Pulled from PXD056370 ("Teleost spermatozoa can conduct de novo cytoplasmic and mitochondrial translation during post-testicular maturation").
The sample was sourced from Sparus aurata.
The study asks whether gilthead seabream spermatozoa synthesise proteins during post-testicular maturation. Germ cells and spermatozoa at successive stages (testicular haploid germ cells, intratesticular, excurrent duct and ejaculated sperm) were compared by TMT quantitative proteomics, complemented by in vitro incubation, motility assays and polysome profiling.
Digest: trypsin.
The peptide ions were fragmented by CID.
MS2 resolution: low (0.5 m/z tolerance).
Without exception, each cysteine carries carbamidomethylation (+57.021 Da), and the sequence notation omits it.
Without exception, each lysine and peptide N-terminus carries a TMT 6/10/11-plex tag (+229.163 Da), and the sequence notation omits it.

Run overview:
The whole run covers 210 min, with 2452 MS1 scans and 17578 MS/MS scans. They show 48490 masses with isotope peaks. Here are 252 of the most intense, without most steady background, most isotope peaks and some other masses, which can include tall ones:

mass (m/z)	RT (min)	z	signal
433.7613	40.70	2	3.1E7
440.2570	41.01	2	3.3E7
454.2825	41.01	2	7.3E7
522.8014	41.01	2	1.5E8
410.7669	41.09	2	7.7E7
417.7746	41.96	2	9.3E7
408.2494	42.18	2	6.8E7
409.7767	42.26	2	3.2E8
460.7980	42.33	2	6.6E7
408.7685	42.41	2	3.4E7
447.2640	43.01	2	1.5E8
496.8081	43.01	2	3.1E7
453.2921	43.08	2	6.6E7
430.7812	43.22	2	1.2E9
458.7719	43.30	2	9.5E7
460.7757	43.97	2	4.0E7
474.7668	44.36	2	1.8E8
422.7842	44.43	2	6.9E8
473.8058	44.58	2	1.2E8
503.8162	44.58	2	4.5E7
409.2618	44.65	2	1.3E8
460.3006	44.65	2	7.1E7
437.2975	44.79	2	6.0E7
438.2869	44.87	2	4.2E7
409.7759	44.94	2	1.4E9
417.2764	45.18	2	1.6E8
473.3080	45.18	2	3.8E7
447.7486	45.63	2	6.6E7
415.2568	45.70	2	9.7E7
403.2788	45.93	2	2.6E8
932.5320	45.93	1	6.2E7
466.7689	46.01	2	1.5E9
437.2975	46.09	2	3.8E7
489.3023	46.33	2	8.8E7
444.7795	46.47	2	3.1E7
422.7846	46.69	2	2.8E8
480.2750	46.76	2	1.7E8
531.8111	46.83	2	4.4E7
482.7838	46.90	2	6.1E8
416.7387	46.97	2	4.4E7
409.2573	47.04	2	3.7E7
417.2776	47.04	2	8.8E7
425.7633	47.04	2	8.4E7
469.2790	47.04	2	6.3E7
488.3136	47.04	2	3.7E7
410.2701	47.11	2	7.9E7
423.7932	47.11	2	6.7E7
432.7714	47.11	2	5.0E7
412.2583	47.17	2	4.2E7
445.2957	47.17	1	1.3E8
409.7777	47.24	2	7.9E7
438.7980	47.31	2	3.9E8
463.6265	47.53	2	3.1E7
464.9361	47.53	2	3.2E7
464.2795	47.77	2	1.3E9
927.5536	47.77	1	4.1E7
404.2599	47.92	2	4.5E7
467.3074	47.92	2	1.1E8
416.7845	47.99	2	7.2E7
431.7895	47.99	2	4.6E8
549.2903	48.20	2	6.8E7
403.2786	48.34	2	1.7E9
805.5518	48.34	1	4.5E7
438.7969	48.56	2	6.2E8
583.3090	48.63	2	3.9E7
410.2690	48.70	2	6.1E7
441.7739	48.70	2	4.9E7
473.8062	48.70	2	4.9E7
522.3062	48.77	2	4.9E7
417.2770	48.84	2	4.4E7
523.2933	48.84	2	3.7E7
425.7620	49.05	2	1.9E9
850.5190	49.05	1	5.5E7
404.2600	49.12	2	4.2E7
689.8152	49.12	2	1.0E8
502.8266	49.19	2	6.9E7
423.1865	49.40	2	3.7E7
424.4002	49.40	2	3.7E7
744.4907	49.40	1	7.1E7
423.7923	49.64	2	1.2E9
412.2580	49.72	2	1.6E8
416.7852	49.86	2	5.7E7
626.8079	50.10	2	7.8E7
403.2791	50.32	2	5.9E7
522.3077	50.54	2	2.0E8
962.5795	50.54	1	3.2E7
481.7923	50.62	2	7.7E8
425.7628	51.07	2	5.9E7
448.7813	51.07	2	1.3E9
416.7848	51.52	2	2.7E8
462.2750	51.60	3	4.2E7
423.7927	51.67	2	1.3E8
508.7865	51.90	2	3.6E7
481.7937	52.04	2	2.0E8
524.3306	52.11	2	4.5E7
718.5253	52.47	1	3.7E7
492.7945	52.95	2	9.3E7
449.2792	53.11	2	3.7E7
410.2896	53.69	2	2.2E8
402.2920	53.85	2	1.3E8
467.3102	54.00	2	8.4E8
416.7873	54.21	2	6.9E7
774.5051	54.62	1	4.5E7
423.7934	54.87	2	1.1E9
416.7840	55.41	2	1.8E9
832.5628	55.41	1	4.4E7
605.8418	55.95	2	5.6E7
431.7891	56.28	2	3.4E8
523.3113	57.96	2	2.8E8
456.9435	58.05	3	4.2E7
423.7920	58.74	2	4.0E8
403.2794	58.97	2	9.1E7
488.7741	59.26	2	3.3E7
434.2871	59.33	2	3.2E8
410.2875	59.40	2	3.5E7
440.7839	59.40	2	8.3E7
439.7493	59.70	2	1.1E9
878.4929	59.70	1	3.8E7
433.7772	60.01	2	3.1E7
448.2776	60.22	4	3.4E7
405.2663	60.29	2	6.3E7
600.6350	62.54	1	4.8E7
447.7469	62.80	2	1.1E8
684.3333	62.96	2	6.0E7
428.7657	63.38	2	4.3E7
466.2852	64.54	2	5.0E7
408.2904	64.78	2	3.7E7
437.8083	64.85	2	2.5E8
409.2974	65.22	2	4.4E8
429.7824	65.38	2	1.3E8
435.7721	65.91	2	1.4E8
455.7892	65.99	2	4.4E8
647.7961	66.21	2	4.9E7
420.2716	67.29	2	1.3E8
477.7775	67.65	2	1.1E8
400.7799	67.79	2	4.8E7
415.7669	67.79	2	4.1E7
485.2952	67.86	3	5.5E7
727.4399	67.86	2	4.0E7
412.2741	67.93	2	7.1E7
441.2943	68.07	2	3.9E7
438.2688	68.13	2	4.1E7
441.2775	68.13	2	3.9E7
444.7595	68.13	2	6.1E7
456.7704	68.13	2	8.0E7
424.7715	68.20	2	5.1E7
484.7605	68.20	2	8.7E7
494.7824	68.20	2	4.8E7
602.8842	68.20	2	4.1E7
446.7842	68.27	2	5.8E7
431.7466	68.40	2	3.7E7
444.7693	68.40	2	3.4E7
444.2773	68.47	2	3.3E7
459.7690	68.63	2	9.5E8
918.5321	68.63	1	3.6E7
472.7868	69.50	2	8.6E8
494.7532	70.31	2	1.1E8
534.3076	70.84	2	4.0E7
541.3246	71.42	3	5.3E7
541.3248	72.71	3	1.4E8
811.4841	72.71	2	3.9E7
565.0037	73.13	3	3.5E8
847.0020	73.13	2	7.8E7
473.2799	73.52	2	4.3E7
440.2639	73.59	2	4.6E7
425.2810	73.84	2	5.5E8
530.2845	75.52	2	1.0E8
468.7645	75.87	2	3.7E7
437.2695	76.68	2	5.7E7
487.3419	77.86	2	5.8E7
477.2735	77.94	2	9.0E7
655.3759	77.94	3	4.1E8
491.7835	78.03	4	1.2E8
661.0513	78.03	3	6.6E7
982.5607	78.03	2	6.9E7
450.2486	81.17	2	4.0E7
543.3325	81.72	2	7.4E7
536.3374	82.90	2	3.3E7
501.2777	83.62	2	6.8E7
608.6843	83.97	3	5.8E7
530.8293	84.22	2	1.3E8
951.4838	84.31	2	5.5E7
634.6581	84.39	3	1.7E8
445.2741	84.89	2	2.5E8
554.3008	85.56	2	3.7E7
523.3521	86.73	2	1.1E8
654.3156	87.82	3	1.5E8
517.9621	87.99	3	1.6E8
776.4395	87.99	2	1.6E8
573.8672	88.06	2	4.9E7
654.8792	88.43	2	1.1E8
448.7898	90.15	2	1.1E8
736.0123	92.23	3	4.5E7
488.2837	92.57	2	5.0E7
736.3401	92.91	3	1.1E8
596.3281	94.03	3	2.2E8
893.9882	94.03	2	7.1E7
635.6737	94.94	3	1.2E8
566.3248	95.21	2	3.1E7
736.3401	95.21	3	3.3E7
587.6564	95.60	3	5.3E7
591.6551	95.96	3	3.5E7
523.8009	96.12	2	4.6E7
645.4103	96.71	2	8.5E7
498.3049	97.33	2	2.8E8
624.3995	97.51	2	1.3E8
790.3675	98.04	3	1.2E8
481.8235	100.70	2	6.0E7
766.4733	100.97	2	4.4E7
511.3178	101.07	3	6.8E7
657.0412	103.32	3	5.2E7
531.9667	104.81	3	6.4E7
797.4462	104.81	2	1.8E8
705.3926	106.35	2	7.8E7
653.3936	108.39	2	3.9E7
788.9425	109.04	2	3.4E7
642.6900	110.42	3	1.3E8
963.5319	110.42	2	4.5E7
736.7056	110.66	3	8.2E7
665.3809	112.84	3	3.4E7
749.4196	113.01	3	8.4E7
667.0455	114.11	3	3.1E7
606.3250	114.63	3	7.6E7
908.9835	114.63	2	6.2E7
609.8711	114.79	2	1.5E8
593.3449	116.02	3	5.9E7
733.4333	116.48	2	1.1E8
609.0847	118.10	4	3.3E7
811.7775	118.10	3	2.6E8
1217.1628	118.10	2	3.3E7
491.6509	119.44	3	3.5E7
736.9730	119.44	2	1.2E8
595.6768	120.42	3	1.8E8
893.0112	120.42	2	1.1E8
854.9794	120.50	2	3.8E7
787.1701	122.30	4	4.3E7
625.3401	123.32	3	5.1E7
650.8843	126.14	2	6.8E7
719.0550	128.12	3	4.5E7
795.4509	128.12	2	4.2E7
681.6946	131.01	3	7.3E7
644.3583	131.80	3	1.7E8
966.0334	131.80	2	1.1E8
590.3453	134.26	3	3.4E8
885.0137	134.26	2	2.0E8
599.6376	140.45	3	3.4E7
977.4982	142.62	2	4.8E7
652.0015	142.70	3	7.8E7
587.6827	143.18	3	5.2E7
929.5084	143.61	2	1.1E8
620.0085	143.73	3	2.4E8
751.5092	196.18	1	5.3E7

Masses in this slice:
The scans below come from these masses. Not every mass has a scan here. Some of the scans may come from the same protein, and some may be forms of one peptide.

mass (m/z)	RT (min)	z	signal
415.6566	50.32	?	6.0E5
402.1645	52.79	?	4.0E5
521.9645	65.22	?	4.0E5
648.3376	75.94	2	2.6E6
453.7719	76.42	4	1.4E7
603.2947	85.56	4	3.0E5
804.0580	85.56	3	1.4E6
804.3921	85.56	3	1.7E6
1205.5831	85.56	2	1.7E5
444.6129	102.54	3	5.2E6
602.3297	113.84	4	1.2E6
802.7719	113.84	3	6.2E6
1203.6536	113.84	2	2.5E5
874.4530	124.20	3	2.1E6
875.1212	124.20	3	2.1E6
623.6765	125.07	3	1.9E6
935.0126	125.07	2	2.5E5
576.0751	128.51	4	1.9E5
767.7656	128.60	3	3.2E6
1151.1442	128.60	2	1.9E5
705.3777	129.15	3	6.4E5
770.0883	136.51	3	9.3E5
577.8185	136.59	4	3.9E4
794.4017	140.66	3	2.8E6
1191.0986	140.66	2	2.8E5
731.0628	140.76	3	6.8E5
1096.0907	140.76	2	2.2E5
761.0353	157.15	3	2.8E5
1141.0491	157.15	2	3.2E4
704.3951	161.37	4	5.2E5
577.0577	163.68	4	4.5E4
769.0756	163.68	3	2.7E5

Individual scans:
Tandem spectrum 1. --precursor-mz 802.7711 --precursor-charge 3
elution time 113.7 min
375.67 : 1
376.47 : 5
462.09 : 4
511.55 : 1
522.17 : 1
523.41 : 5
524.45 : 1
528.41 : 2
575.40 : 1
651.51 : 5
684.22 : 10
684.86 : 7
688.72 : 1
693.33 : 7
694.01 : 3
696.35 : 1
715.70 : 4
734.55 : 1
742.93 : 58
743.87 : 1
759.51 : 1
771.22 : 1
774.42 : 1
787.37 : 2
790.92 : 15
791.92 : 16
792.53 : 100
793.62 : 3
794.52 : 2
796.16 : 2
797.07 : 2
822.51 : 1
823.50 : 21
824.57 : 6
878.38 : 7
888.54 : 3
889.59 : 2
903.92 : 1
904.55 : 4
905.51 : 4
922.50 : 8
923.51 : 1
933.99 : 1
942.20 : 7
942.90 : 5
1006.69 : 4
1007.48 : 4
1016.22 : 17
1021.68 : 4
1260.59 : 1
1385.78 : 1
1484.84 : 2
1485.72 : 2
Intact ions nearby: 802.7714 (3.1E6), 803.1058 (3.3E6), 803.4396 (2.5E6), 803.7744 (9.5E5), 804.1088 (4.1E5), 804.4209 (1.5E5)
Ion assignments:
y1 +K	376.47
y2 +F	523.41
y3 +Q	651.51
y5 +N[+0.9840]G	823.50
y6 +V	922.50
y6++	462.09
y7 +V	1021.68
b3 +IGQ	528.41
b12	1385.78
b12++	693.33
b13 +V	1484.84
b13++	742.93
b14++ +V	792.53
b16++ +N[+0.9840]G	878.38
b18++ +QF	1016.22
y6-H2O	904.55
y6-NH3	905.51
b12-H2O++	684.22
y2 13C	524.45
y5 13C	824.57
y6 13C	923.51
b13 13C	1485.72
Proposed peptide: IGQPAPDFSATAVVN[+0.9840]GQFK
Confidence: strong, 85%

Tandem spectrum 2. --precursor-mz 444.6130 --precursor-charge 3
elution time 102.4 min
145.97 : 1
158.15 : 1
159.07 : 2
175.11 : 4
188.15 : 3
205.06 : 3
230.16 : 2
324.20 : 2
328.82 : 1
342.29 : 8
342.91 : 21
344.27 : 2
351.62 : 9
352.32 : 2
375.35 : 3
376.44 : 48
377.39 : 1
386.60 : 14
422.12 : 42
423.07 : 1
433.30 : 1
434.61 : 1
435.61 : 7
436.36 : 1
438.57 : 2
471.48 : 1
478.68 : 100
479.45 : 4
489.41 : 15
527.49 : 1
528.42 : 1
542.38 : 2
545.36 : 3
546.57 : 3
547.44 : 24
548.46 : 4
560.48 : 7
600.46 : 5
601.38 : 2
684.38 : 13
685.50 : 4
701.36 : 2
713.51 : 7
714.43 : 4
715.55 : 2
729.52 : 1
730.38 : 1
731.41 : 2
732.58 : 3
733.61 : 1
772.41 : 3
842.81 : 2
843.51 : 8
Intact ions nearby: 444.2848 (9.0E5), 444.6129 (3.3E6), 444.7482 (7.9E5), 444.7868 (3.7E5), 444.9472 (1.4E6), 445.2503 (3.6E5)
Ion assignments: none
Proposed peptide: no confident match

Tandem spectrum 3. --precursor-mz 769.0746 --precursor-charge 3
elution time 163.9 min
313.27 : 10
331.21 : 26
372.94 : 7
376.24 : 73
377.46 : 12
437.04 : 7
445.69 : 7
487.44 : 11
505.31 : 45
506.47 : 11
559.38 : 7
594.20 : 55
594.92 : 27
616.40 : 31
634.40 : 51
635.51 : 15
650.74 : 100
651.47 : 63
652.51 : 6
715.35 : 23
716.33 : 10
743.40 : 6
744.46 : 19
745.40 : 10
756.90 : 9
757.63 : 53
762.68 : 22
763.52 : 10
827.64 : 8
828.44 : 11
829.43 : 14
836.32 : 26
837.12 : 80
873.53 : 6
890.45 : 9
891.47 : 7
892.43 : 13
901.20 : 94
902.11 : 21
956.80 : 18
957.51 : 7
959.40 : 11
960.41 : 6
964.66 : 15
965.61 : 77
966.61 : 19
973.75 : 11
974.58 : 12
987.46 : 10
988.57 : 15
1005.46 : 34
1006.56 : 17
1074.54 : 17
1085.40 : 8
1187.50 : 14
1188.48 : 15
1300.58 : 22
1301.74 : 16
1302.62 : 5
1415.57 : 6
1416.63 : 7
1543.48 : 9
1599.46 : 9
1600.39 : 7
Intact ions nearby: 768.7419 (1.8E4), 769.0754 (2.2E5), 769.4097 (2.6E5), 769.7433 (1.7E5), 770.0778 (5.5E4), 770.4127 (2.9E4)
Ion assignments:
y1 +K	376.24
y2 +E	505.31
y3 +E	634.40
y5 +QQ	890.45
y5++	445.69
y6 +D	1005.46
b1 +T	331.21
b3 +PM	559.38
b5 +GV	715.35
b6 +I	828.44
b7 +M	959.40
b8 +D	1074.54
b9 +L	1187.50
b9++	594.20
b10 +L	1300.58
b10++	650.74
b14++	901.20
b15++ +E	965.61
y4-H2O	744.46
y5-NH3	873.53
y6-H2O	987.46
b13-H2O++	827.64
y8++ or b4	616.40
b14-H2O++ or b14-NH3++	892.43
y2 13C	506.47
y3 13C	635.51
b5 13C	716.33
b7 13C	960.41
y6 13C	1006.56
b10 13C	1301.74
Proposed peptide: TPMGVIMDLLDQQEEK
Confidence: very strong, 99%

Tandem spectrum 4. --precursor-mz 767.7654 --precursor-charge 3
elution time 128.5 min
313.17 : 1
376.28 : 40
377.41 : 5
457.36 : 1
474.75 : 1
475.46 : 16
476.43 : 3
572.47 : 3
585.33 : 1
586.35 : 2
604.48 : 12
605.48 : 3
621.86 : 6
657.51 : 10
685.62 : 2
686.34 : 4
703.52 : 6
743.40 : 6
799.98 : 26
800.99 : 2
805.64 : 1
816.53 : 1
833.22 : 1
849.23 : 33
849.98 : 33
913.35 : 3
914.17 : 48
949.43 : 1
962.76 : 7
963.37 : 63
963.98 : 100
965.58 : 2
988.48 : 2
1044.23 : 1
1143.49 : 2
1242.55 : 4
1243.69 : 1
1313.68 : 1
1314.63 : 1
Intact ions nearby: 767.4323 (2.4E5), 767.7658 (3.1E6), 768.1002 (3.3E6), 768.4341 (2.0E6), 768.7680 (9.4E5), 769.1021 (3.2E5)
Ion assignments:
y1 +K	376.28
y2 +V	475.46
y3 +E	604.48
y4 +V	703.52
b8++	572.47
b9++ +V	621.86
b10++ +A	657.51
b12++ +GD	743.40
b13++ +L	799.98
b14++ +V	849.23
b15++ +E	914.17
b16++ +V	963.98
y1 13C	377.41
y2 13C	476.43
y3 13C	605.48
Proposed peptide: MQINAEQVVAGDLVEVK
Confidence: very strong, 99%

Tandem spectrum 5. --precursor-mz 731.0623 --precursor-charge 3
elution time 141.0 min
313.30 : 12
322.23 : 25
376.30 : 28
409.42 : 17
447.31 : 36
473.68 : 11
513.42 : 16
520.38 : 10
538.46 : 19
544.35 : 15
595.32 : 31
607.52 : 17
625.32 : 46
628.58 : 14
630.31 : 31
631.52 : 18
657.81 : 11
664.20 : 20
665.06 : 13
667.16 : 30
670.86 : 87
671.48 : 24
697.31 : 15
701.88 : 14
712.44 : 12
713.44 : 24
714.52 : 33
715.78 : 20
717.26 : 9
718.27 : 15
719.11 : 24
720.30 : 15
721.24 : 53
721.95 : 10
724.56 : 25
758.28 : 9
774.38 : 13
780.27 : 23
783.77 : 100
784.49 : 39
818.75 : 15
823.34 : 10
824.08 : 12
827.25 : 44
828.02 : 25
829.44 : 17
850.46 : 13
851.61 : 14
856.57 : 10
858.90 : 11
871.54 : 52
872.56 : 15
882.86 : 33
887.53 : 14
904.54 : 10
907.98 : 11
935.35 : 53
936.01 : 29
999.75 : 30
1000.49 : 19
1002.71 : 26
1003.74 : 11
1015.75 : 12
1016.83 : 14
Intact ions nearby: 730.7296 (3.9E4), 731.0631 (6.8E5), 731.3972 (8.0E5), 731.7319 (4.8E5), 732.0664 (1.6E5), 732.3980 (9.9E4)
Ion assignments:
y2 +FR	322.23
y3 +S	409.42
y5 +SE	625.32
y7 +IL	851.61
y10++ +PQL	595.32
b3 +SLN	544.35
b6 +TEL	887.53
b7 +D	1002.71
b10++ +PQL	670.86
b12++ +IL	783.77
b13++ +S	827.25
b15++ +ES	935.35
b5 or y13++	774.38
b7 13C	1003.74
Proposed peptide: SLNTELDPQLILSESFR
Confidence: very strong, 99%

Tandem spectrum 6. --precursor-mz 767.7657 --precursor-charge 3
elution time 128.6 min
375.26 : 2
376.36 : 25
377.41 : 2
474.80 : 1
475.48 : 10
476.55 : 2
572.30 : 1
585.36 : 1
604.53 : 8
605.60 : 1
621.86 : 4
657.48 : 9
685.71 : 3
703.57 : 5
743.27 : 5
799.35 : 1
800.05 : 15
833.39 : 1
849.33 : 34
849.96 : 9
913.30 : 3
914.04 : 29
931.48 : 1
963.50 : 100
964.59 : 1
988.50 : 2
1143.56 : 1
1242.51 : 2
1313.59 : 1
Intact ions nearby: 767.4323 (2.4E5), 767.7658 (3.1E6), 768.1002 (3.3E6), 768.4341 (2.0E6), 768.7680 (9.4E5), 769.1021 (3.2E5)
Same precursor as scan 4 and at about the same time. The peaks in common include scan 4's b13++, b14++, b15++, b16++, y1, y2, y3 and y4.
Ion assignments:
y1 +K	376.36
y2 +V	475.48
y3 +E	604.53
y4 +V	703.57
b8	1143.56
b9 +V	1242.51
b9++	621.86
b10++ +A	657.48
b12++ +GD	743.27
b13++ +L	800.05
b14++ +V	849.33
b15++ +E	914.04
b16++ +V	963.50
y1 13C	377.41
y2 13C	476.55
y3 13C	605.60
Proposed peptide: MQINAEQVVAGDLVEVK
Confidence: very strong, 99%

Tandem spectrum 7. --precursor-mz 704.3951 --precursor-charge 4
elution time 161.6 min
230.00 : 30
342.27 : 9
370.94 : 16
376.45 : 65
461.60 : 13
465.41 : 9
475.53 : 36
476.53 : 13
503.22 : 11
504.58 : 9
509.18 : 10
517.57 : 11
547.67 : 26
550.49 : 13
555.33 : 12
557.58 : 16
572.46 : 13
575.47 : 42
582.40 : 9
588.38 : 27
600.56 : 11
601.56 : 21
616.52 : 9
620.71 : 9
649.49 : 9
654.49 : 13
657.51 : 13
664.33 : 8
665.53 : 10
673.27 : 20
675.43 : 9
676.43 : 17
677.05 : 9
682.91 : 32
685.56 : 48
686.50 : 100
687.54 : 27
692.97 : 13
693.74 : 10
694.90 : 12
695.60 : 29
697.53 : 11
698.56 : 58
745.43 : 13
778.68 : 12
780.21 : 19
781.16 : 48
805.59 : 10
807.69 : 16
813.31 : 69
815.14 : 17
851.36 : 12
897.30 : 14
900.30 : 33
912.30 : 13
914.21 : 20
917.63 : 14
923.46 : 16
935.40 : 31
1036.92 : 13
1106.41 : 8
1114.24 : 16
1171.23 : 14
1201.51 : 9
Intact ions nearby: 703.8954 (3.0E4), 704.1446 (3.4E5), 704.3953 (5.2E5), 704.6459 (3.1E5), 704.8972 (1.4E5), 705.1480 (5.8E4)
Ion assignments:
y1 +K	376.45
y2 +V	475.53
y3 +L	588.38
y14++	778.68
b4	657.51
b12++	665.53
b18++	935.40
y17++ or b17++	900.30
y2 13C	476.53
Proposed peptide: NAIEDGSVVSGAGALEVAVADALVK selected as M+1
Confidence: strong, 85%

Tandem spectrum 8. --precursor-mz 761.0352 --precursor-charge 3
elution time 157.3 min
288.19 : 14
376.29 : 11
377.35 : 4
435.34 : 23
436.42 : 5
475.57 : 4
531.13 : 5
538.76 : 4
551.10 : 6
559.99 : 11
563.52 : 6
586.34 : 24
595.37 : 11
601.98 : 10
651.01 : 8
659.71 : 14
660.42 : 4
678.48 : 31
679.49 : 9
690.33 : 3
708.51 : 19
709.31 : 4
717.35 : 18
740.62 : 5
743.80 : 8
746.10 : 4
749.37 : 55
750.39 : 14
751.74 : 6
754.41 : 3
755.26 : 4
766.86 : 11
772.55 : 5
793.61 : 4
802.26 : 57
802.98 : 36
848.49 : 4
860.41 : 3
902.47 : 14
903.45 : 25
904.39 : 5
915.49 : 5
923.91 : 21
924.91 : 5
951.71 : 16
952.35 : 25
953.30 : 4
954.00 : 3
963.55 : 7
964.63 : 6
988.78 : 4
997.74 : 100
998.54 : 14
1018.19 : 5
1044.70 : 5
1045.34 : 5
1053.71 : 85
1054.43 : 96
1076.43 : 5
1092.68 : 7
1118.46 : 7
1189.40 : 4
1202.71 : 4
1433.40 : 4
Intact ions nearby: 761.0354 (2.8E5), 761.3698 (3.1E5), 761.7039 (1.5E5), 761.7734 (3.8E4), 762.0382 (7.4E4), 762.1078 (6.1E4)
Ion assignments:
y2 +LR	288.19
y3 +F	435.34
y4 +Q	563.52
y5 +D	678.48
y6 +A	749.37
y7 +V	848.49
y8 +D	963.55
y9 +E	1092.68
b5	772.55
b6 +M	903.45
b8 +NT	1118.46
b8++	559.99
b9++ +A	595.37
b10++ +E	659.71
b11++ +D	717.35
b12++ +V	766.86
b13++ +A	802.26
b15++ +DQ	923.91
b16++ +F	997.74
b17++ +L	1054.43
b5-H2O	754.41
b9-H2O++	586.34
b10-H2O++	651.01
b11-H2O++	708.51
y3 13C	436.42
y5 13C	679.49
y6 13C	750.39
b6 13C	904.39
Proposed peptide: GQEDLMNTAEDVADQFLR
Confidence: very strong, 99%

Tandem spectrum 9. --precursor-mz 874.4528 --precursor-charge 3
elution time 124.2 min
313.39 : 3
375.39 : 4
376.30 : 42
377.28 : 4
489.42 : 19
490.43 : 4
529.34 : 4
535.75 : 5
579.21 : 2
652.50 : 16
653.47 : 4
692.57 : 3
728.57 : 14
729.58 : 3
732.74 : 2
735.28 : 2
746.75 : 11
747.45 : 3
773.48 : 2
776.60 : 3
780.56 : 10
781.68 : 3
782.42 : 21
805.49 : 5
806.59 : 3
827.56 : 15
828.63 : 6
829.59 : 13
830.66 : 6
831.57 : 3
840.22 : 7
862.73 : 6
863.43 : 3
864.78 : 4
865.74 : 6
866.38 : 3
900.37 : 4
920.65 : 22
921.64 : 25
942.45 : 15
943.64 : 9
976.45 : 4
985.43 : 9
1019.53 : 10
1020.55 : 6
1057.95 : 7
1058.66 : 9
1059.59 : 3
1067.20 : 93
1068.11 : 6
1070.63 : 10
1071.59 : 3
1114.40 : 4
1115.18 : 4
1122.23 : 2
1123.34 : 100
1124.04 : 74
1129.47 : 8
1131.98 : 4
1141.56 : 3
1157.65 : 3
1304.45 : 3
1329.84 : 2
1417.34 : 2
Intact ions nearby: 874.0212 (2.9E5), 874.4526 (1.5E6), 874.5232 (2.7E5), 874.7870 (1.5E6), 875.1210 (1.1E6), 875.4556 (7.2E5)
Ion assignments:
y1 +K	376.30
y2 +L	489.42
y3 +Y	652.50
y4 +Q	780.56
y5 +Y	943.64
y6 +D	1058.66
y11++	776.60
b6	829.59
b9 +LGA	1070.63
b10 +S	1157.65
b12 +GD	1329.84
b13++ +Y	746.75
b14++ +A	782.42
b16++ +DY	921.64
b17++ +Q	985.43
b18++ +Y	1067.20
b19++ +L	1123.34
b14-H2O++	773.48
y1 13C	377.28
y2 13C	490.43
y3 13C	653.47
y4 13C	781.68
b6 13C	830.66
y6 13C	1059.59
b9 13C	1071.59
Proposed peptide: VN[+0.9840]GNTILGASGDYADYQYLK
Confidence: moderate, 75%
Runners-up: VNGN[+0.9840]TILGASGDYADYQYLK, very weak, 15%

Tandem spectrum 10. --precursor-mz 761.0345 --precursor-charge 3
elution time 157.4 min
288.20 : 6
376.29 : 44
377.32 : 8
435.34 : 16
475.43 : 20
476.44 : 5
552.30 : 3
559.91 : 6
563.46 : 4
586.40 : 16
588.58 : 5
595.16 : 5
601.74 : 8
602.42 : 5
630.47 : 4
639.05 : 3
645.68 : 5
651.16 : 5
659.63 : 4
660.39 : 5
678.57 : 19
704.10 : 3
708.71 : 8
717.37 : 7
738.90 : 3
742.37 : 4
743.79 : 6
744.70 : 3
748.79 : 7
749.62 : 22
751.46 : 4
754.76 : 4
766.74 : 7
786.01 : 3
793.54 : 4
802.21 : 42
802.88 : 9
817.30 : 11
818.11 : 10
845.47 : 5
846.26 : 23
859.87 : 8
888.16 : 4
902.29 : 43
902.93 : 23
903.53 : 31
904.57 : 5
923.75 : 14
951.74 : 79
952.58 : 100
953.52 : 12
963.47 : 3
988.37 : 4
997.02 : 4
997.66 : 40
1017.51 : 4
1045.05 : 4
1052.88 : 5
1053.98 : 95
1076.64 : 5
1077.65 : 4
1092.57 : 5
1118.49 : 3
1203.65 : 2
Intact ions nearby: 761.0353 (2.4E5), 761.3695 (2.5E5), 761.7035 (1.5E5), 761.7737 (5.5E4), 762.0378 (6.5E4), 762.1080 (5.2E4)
Same precursor as scan 8 and at about the same time. Recurring here: that scan's b17++, y2, y3, y4, y5, y6, y8 and y9.
Ion assignments:
y2 +LR	288.20
y3 +F	435.34
y4 +Q	563.46
y5 +D	678.57
y6 +A	749.62
y8 +DV	963.47
y9 +E	1092.57
b7	1017.51
b13++	802.21
b14++ +D	859.87
b16++ +QF	997.66
b17++ +L	1053.98
b9-H2O++	586.40
Proposed peptide: GQEDLMNTAEDVADQFLR
Confidence: very strong, 99%

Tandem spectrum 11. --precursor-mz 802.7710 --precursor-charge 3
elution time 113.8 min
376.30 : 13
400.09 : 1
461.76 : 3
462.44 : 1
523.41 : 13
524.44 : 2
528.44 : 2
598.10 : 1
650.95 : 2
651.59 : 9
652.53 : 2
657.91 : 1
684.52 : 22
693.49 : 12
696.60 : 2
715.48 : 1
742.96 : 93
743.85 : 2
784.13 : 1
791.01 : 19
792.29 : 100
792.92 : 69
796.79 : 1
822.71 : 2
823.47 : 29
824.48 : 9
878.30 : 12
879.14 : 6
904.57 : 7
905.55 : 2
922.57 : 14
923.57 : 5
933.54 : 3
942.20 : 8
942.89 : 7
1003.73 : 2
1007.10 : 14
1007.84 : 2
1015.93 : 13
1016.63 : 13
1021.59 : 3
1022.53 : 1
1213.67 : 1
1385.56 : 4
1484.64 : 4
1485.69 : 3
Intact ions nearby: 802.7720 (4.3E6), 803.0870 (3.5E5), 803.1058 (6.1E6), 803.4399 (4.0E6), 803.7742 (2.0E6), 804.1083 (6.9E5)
Same precursor as scan 1 and at about the same time. Shared peaks include that scan's b18++, y1, y2, y3, y5, y6, y6++ and y7.
Ion assignments:
y1 +K	376.30
y2 +F	523.41
y3 +Q	651.59
y5 +N[+0.9840]G	823.47
y6 +V	922.57
y6++	461.76
y7 +V	1021.59
b10	1213.67
b12++ +TA	693.49
b13++ +V	742.96
b14++ +V	792.29
b16++ +N[+0.9840]G	878.30
b18++ +QF	1015.93
y6-H2O	904.57
b12-H2O++	684.52
b17-H2O++	933.54
b18-H2O++	1007.10
y2 13C	524.44
y3 13C	652.53
y5 13C	824.48
y6 13C	923.57
y7 13C	1022.53
Proposed peptide: IGQPAPDFSATAVVN[+0.9840]GQFK
Confidence: moderate, 75%
Runners-up: IGQPAPDFSATAVVNGQ[+0.9840]FK, very weak, 10%

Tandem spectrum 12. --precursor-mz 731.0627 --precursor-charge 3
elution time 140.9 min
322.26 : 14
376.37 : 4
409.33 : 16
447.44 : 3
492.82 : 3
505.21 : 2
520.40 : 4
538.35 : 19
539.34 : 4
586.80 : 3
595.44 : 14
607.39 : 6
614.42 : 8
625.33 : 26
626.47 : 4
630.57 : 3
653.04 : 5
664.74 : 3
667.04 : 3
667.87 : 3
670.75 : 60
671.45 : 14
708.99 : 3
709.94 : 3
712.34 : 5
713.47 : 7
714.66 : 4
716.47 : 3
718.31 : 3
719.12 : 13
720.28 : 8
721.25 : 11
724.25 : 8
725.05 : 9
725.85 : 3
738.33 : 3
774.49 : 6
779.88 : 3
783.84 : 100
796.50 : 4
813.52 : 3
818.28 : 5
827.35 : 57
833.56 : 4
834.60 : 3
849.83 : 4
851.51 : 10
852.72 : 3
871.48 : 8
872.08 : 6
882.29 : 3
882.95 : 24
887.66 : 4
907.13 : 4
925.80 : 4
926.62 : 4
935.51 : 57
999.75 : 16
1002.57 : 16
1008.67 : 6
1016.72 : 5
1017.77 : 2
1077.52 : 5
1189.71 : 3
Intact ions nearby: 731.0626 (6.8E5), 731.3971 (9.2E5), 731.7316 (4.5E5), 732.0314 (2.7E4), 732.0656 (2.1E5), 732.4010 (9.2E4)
Same precursor as scan 5 and at about the same time. Shared peaks include that scan's b12++, b13++, b15++, y2, y3, y5, y7 and y10++.
Ion assignments:
y2 +FR	322.26
y3 +S	409.33
y4 +E	538.35
y5 +S	625.33
y7 +IL	851.51
y10 +PQL	1189.71
y10++	595.44
y11++ +D	653.04
b5	774.49
b6 +L	887.66
b7 +D	1002.57
b9++ +PQ	614.42
b10++ +L	670.75
b12++ +IL	783.84
b13++ +S	827.35
b15++ +ES	935.51
y4-H2O	520.40
y5-H2O	607.39
y7-H2O	833.56
b14-H2O++	882.95
prec-H2O+++	725.05
y4 13C	539.34
y5 13C	626.47
Proposed peptide: SLNTELDPQLILSESFR
Confidence: very strong, 99%

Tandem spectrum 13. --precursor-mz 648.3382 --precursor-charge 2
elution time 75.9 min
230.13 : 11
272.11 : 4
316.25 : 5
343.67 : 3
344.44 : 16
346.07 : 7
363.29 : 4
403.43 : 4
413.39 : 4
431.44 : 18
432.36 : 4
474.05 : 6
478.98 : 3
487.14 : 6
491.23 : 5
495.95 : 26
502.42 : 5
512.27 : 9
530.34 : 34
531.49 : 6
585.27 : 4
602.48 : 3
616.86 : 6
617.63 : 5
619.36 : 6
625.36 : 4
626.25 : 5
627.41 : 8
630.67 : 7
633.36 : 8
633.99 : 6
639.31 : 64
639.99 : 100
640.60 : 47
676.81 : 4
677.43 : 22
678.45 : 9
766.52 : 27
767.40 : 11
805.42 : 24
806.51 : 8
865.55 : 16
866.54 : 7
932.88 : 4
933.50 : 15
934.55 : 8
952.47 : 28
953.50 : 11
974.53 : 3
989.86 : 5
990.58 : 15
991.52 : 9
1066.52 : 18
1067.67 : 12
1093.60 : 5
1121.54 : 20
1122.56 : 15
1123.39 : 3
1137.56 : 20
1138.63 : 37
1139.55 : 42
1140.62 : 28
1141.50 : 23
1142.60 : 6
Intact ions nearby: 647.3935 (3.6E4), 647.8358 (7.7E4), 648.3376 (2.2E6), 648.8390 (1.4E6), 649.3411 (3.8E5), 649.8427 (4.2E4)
Ion assignments:
y3 +GMR	363.29
y4 +Q	491.23
y5 +Q	619.36
y6 +F	766.52
y7 +V	865.55
y8 +S	952.47
b1 +N	344.44
b2 +S	431.44
b3 +V	530.34
b4 +F	677.43
b5 +Q	805.42
b6 +Q	933.50
b7 +G	990.58
b8 +M	1121.54
b2-H2O	413.39
b3-H2O	512.27
a1	316.25
a2	403.43
a3	502.42
a8	1093.60
prec-H2O++	639.31
b2 13C	432.36
b3 13C	531.49
b4 13C	678.45
y6 13C	767.40
b5 13C	806.51
y7 13C	866.54
b6 13C	934.55
y8 13C	953.50
b7 13C	991.52
b8 13C	1122.56
Proposed peptide: NSVFQQGMR
Confidence: very strong, 99%

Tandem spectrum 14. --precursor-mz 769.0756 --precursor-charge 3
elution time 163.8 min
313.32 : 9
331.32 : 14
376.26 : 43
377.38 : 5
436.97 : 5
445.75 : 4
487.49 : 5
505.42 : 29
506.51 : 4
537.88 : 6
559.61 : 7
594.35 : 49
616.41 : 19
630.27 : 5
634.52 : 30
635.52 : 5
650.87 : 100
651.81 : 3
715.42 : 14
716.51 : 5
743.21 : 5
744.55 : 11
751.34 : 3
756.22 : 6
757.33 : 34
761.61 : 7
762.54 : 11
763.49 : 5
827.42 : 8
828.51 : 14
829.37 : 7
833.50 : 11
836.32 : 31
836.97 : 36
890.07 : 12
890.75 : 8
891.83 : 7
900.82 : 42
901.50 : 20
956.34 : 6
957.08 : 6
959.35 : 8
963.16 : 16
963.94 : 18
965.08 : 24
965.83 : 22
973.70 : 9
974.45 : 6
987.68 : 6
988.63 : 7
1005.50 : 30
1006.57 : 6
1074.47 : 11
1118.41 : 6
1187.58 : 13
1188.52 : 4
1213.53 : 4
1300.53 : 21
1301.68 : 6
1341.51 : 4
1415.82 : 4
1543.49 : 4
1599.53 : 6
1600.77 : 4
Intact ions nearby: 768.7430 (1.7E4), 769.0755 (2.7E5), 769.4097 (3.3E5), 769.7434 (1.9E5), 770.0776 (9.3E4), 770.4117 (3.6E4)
The same precursor as scan 3 and at about the same time. The peaks in common include scan 3's b10++, b14++, y1, y2, y3, y5, y5++ and y6.
Ion assignments:
y1 +K	376.26
y2 +E	505.42
y3 +E	634.52
y4 +Q	762.54
y5 +Q	890.75
y5++	445.75
y6 +D	1005.50
y7 +L	1118.41
b1 +T	331.32
b5	715.42
b6 +I	828.51
b7 +M	959.35
b8 +D	1074.47
b8++	537.88
b9 +L	1187.58
b9++	594.35
b10 +L	1300.53
b10++	650.87
b11 +D	1415.82
b13++ +QQ	836.32
b14++ +E	900.82
y4-H2O	744.55
b13-H2O++	827.42
y1 13C	377.38
y2 13C	506.51
y3 13C	635.52
b5 13C	716.51
y4 13C	763.49
b6 13C	829.37
y6 13C	1006.57
b9 13C	1188.52
b10 13C	1301.68
Proposed peptide: TPMGVIMDLLDQQEEK
Confidence: very strong, 99%

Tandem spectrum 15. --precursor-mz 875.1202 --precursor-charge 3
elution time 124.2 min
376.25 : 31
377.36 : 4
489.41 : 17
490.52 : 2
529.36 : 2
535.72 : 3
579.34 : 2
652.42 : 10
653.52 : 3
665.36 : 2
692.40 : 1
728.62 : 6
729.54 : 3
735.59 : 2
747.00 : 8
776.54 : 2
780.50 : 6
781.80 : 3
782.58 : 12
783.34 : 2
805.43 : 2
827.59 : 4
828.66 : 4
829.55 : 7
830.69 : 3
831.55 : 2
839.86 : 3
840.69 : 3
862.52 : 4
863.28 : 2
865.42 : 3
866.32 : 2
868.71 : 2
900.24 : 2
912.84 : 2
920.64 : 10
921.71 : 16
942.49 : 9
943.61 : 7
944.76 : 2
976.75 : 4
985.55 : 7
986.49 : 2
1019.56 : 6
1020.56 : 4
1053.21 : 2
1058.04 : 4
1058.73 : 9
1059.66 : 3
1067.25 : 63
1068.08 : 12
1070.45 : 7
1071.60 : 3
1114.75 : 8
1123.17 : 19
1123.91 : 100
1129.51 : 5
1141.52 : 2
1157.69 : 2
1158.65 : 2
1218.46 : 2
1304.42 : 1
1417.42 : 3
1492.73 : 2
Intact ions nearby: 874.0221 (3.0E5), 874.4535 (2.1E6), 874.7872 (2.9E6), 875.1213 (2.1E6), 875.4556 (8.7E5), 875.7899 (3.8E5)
Ion assignments:
y1 +K	376.25
y2 +L	489.41
y3 +Y	652.42
y4 +Q	780.50
y6 +DY	1058.73
y7 +A	1129.51
b6	829.55
b7 +L	942.49
b9 +GA	1070.45
b10 +S	1157.69
b12++ +GD	665.36
b13 +Y	1492.73
b13++	747.00
b14++ +A	782.58
b16++ +DY	921.71
b17++ +Q	985.55
b18++ +Y	1067.25
b19++ +L	1123.91
b18-H2O++	1058.04
prec-H2O+++	868.71
y1 13C	377.36
y2 13C	490.52
y3 13C	653.52
b6 13C	830.69
y6 13C	1059.66
b9 13C	1071.60
b10 13C	1158.65
Proposed peptide: VN[+0.9840]GNTILGASGDYADYQYLK selected as M+2
Confidence: moderate, 75%
Runners-up: VNGN[+0.9840]TILGASGDYADYQYLK selected as M+2, very weak, 15%

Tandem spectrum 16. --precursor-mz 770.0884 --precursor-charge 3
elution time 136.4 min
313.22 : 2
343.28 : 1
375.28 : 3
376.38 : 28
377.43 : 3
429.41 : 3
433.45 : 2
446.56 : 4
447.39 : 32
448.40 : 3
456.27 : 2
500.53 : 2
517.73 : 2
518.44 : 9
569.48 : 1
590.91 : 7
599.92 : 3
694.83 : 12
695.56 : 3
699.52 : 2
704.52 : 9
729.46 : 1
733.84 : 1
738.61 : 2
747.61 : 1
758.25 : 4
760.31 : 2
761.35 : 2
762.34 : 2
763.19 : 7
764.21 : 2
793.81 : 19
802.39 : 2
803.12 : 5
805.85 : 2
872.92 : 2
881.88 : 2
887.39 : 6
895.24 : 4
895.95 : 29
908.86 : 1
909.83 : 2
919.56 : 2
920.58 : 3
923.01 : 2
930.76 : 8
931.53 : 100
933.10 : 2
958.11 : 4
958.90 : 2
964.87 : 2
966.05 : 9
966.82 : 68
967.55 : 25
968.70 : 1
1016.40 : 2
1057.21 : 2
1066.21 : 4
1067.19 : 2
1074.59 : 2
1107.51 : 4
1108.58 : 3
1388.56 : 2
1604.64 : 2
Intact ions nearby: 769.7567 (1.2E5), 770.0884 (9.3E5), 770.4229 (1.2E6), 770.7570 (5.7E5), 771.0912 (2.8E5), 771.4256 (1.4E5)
Ion assignments:
y1 +K	376.38
y2 +A	447.39
y3 +A	518.44
y4 +W	704.52
y6 +SE	920.58
b7	1074.59
b10++ +DQA	694.83
b11++ +S	738.61
b12++ +E	803.12
b13++ +W	895.95
b14++ +A	931.53
b15++ +A	966.82
y2-H2O	429.41
b12-H2O++	793.81
b15-H2O++	958.11
y1 13C	377.43
y2 13C	448.40
Proposed peptide: LIILNDYDQASEWAAK
Confidence: very strong, 99%

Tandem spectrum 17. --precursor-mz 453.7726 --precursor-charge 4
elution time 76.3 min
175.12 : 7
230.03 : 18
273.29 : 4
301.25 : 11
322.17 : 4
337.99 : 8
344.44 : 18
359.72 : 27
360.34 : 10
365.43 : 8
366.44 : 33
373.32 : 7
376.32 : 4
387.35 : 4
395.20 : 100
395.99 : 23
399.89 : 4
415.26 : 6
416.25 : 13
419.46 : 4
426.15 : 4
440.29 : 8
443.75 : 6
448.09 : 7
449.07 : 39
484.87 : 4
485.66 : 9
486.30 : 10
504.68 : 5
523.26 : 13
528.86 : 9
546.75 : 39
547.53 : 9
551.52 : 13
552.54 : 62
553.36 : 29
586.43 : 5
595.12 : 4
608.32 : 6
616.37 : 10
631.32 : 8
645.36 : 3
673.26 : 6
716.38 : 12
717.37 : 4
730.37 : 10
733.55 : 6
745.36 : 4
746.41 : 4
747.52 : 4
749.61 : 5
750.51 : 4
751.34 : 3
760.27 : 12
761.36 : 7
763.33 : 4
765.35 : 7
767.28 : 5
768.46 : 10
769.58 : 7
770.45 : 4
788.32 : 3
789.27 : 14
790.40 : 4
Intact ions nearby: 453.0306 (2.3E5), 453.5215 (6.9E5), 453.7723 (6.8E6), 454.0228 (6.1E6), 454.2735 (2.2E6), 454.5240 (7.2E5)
Ion assignments: none
Proposed peptide: no peptide assigned

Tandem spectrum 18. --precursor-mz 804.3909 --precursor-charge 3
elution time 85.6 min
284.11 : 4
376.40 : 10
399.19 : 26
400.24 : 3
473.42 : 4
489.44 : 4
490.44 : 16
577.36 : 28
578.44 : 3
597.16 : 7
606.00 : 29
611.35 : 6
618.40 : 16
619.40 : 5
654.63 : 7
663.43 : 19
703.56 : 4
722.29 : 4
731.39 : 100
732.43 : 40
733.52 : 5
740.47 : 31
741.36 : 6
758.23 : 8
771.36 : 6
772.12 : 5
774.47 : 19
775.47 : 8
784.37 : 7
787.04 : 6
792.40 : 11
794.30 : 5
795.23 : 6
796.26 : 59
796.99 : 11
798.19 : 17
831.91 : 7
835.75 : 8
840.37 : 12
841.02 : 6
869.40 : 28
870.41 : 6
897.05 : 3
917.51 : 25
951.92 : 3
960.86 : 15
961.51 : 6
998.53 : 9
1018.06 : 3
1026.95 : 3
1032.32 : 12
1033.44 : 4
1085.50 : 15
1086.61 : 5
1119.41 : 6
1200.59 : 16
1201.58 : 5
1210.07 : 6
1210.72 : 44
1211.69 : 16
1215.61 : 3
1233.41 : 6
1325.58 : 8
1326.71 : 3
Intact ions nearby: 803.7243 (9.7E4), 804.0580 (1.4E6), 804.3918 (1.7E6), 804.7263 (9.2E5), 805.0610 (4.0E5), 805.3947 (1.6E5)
Ion assignments:
y1 +K	376.40
y2 +N	490.44
y3 +S	577.36
y4 +Y	740.47
y5 +E	869.40
y6 +E	998.53
y8 +PD	1210.72
y8++	606.00
y9 +D	1325.58
y9++	663.43
y13++	840.37
y14++ +L	897.05
b3 +TTG	489.44
b4 +E	618.40
b5 +L	731.39
b9	1085.50
b10 +D	1200.59
b13++ +PDE	771.36
b15++ +EY	917.51
b16++ +S	960.86
b17++ +N	1018.06
b6-H2O	784.37
a6	774.47
prec-H2O+++	798.19
y3 13C	578.44
b4 13C	619.40
b5 13C	732.43
y4 13C	741.36
y5 13C	870.41
b9 13C	1086.61
b10 13C	1201.58
y8 13C	1211.69
y9 13C	1326.71
Proposed peptide: TTGELAPGEDPDEEYSNK selected as M+1
Confidence: very strong, 99%

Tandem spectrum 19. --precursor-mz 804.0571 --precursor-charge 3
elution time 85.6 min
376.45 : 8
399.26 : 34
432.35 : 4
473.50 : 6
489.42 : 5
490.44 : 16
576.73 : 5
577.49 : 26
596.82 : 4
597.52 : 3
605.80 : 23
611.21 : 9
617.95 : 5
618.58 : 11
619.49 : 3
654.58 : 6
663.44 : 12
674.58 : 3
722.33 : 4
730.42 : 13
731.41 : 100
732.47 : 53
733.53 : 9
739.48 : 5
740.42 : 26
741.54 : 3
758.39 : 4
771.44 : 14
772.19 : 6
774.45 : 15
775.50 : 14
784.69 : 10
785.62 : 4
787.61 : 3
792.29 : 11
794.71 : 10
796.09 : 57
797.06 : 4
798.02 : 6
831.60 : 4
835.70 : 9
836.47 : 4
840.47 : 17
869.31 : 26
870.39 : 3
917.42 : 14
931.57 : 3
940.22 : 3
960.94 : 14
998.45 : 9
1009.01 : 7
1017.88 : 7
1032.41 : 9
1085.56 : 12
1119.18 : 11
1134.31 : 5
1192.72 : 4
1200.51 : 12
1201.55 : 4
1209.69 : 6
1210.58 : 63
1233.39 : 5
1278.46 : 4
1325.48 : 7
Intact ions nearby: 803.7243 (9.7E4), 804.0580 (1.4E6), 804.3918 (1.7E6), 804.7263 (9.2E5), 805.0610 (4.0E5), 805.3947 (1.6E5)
Ion assignments:
y1 +K	376.45
y2 +N	490.44
y3 +S	577.49
y4 +Y	740.42
y5 +E	869.31
y6 +E	998.45
y8 +PD	1210.58
y8++	605.80
y9 +D	1325.48
y9++	663.44
y13++	840.47
b2 +TT	432.35
b3 +G	489.42
b5 +EL	731.41
b9	1085.56
b10 +D	1200.51
b13++ +PDE	771.44
b14++ +E	835.70
b15++ +Y	917.42
b16++ +S	960.94
b17++ +N	1017.88
y4-H2O	722.33
y12-H2O++	796.09
b17-H2O++	1009.01
a6	774.45
b5 13C	732.47
y4 13C	741.54
y5 13C	870.39
b10 13C	1201.55
Proposed peptide: TTGELAPGEDPDEEYSNK
Confidence: very strong, 99%

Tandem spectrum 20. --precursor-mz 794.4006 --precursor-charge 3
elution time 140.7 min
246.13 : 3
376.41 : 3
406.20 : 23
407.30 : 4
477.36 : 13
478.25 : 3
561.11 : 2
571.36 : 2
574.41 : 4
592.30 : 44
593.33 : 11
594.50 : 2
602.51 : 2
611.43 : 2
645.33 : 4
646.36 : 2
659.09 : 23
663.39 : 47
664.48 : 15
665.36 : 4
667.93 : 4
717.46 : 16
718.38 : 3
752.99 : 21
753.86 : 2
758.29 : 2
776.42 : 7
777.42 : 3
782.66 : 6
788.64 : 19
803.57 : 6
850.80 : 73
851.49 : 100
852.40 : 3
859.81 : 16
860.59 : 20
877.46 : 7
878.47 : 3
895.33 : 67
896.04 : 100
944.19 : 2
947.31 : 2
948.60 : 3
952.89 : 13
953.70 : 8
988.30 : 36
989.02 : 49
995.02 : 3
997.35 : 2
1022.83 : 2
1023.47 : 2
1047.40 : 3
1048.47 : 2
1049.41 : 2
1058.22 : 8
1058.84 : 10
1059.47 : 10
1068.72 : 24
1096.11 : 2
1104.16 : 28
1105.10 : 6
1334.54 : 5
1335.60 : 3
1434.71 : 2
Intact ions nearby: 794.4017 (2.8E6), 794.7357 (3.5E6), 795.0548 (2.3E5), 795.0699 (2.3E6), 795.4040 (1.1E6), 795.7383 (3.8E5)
Ion assignments:
y2 +AR	246.13
y3 +C	406.20
y4 +A	477.36
y5 +D	592.30
y6 +A	663.39
y7 +L	776.42
y8 +T	877.46
y9 +A	948.60
y10 +V	1047.40
b7	1049.41
b10 +ATI	1334.54
b10++	667.93
b11++ +V	717.46
b12++ +A	752.99
b13++ +T	803.57
b14++ +L	859.81
b15++ +A	895.33
b17++ +DA	988.30
b18++ +C	1068.72
b19++ +A	1104.16
y5-H2O	574.41
y6-H2O	645.33
b10-H2O++	659.09
b16-H2O++	944.19
b18-H2O++	1059.47
prec-H2O+++	788.64
y3 13C	407.30
y4 13C	478.25
y5 13C	593.33
y6-H2O 13C	646.36
y6 13C	664.48
y7 13C	777.42
y8 13C	878.47
y10 13C	1048.47
b10 13C	1335.60
Proposed peptide: DDLFNTNATIVATLADACAR
Confidence: very strong, 99%

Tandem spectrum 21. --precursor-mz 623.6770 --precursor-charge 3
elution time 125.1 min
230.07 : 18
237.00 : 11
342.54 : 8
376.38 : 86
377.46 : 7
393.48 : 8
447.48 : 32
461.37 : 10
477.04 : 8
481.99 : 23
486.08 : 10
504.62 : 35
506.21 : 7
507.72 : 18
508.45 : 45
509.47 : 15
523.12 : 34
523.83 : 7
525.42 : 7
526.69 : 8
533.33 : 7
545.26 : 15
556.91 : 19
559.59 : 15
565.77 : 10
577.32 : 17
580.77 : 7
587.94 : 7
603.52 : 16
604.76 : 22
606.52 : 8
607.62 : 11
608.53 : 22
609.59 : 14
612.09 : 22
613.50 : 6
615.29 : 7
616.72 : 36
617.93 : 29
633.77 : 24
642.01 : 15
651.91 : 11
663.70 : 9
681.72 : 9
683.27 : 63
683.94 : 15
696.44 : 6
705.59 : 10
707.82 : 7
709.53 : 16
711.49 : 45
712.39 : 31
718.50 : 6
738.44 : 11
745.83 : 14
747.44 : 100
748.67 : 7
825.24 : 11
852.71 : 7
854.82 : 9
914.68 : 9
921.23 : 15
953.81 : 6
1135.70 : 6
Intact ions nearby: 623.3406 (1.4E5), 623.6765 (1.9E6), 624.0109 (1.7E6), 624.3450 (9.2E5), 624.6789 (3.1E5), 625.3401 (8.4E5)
Ion assignments:
y1 +K	376.38
y2 +A	447.48
y3 +G	504.62
y4 +V	603.52
y12++	711.49
b7++	461.37
b9++ +MT	577.32
b11++ +LV	683.27
b13++ +GA	747.44
b9-H2O	1135.70
y10-H2O++ or a4	608.53
y1 13C	377.46
Proposed peptide: SMSTDGLMTLVGAK
Confidence: very strong, 98%

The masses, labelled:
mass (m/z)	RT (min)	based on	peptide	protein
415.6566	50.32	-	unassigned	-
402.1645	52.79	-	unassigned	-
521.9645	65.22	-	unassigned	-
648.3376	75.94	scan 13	NSVFQQGMR	atp1a3a
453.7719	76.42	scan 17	unassigned	-
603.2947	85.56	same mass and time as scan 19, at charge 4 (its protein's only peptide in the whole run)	TTGELAPGEDPDEEYSNK	Si:ch211-210c8.7 (A0A671VET9) (rests on one peptide)
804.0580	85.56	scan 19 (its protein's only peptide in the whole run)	TTGELAPGEDPDEEYSNK	Si:ch211-210c8.7 (A0A671VET9) (rests on one peptide)
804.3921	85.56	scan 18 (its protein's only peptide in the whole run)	TTGELAPGEDPDEEYSNK selected as M+1	Si:ch211-210c8.7 (A0A671VET9) (rests on one peptide)
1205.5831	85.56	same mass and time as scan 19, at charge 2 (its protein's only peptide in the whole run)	TTGELAPGEDPDEEYSNK	Si:ch211-210c8.7 (A0A671VET9) (rests on one peptide)
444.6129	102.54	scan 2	unassigned	-
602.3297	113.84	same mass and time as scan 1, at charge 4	IGQPAPDFSATAVVN[+0.9840]GQFK	prdx2
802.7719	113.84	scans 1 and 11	IGQPAPDFSATAVVN[+0.9840]GQFK	prdx2
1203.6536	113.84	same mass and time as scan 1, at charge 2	IGQPAPDFSATAVVN[+0.9840]GQFK	prdx2
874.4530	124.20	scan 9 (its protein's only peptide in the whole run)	VN[+0.9840]GNTILGASGDYADYQYLK (site uncertain)	PSMB4 (rests on one peptide)
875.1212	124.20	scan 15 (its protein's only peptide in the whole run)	VN[+0.9840]GNTILGASGDYADYQYLK selected as M+2 (uncertain)	PSMB4 (rests on one peptide)
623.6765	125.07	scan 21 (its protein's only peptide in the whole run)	SMSTDGLMTLVGAK	Citrate synthase (A0A0B4KJH3) (rests on one peptide)
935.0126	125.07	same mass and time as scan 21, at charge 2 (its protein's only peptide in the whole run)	SMSTDGLMTLVGAK	Citrate synthase (A0A0B4KJH3) (rests on one peptide)
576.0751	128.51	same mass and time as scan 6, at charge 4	MQINAEQVVAGDLVEVK	atp1a3a
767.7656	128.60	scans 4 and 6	MQINAEQVVAGDLVEVK	atp1a3a
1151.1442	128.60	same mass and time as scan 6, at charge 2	MQINAEQVVAGDLVEVK	atp1a3a
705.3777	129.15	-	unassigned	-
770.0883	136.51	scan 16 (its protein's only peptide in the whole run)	LIILNDYDQASEWAAK	GNPDA1 (rests on one peptide)
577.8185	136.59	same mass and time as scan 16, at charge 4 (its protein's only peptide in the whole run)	LIILNDYDQASEWAAK	GNPDA1 (rests on one peptide)
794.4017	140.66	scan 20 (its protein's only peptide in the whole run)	DDLFNTNATIVATLADACAR	MDH2 (rests on one peptide)
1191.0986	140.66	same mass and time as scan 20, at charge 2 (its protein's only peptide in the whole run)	DDLFNTNATIVATLADACAR	MDH2 (rests on one peptide)
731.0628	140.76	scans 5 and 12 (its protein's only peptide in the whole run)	SLNTELDPQLILSESFR	Dynein axonemal intermediate chain 4 (A0A671WS35) (rests on one peptide)
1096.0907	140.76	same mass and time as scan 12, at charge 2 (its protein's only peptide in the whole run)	SLNTELDPQLILSESFR	Dynein axonemal intermediate chain 4 (A0A671WS35) (rests on one peptide)
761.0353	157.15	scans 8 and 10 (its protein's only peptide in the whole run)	GQEDLMNTAEDVADQFLR	surf4 (rests on one peptide)
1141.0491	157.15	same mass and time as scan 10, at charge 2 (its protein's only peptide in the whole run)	GQEDLMNTAEDVADQFLR	surf4 (rests on one peptide)
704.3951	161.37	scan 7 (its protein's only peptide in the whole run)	NAIEDGSVVSGAGALEVAVADALVK selected as M+1	CCT6B (rests on one peptide)
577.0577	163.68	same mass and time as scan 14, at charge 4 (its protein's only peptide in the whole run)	TPMGVIMDLLDQQEEK	ARL6IP5 (rests on one peptide)
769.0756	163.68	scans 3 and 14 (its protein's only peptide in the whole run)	TPMGVIMDLLDQQEEK	ARL6IP5 (rests on one peptide)

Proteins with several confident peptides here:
- Scans 4, 6 and 13: 2 peptides of Sodium/potassium-transporting ATPase subunit alpha (atp1a3a, A0A671TJJ6). These scans cover residues 206-222 and 979-987 of its 1060 residues.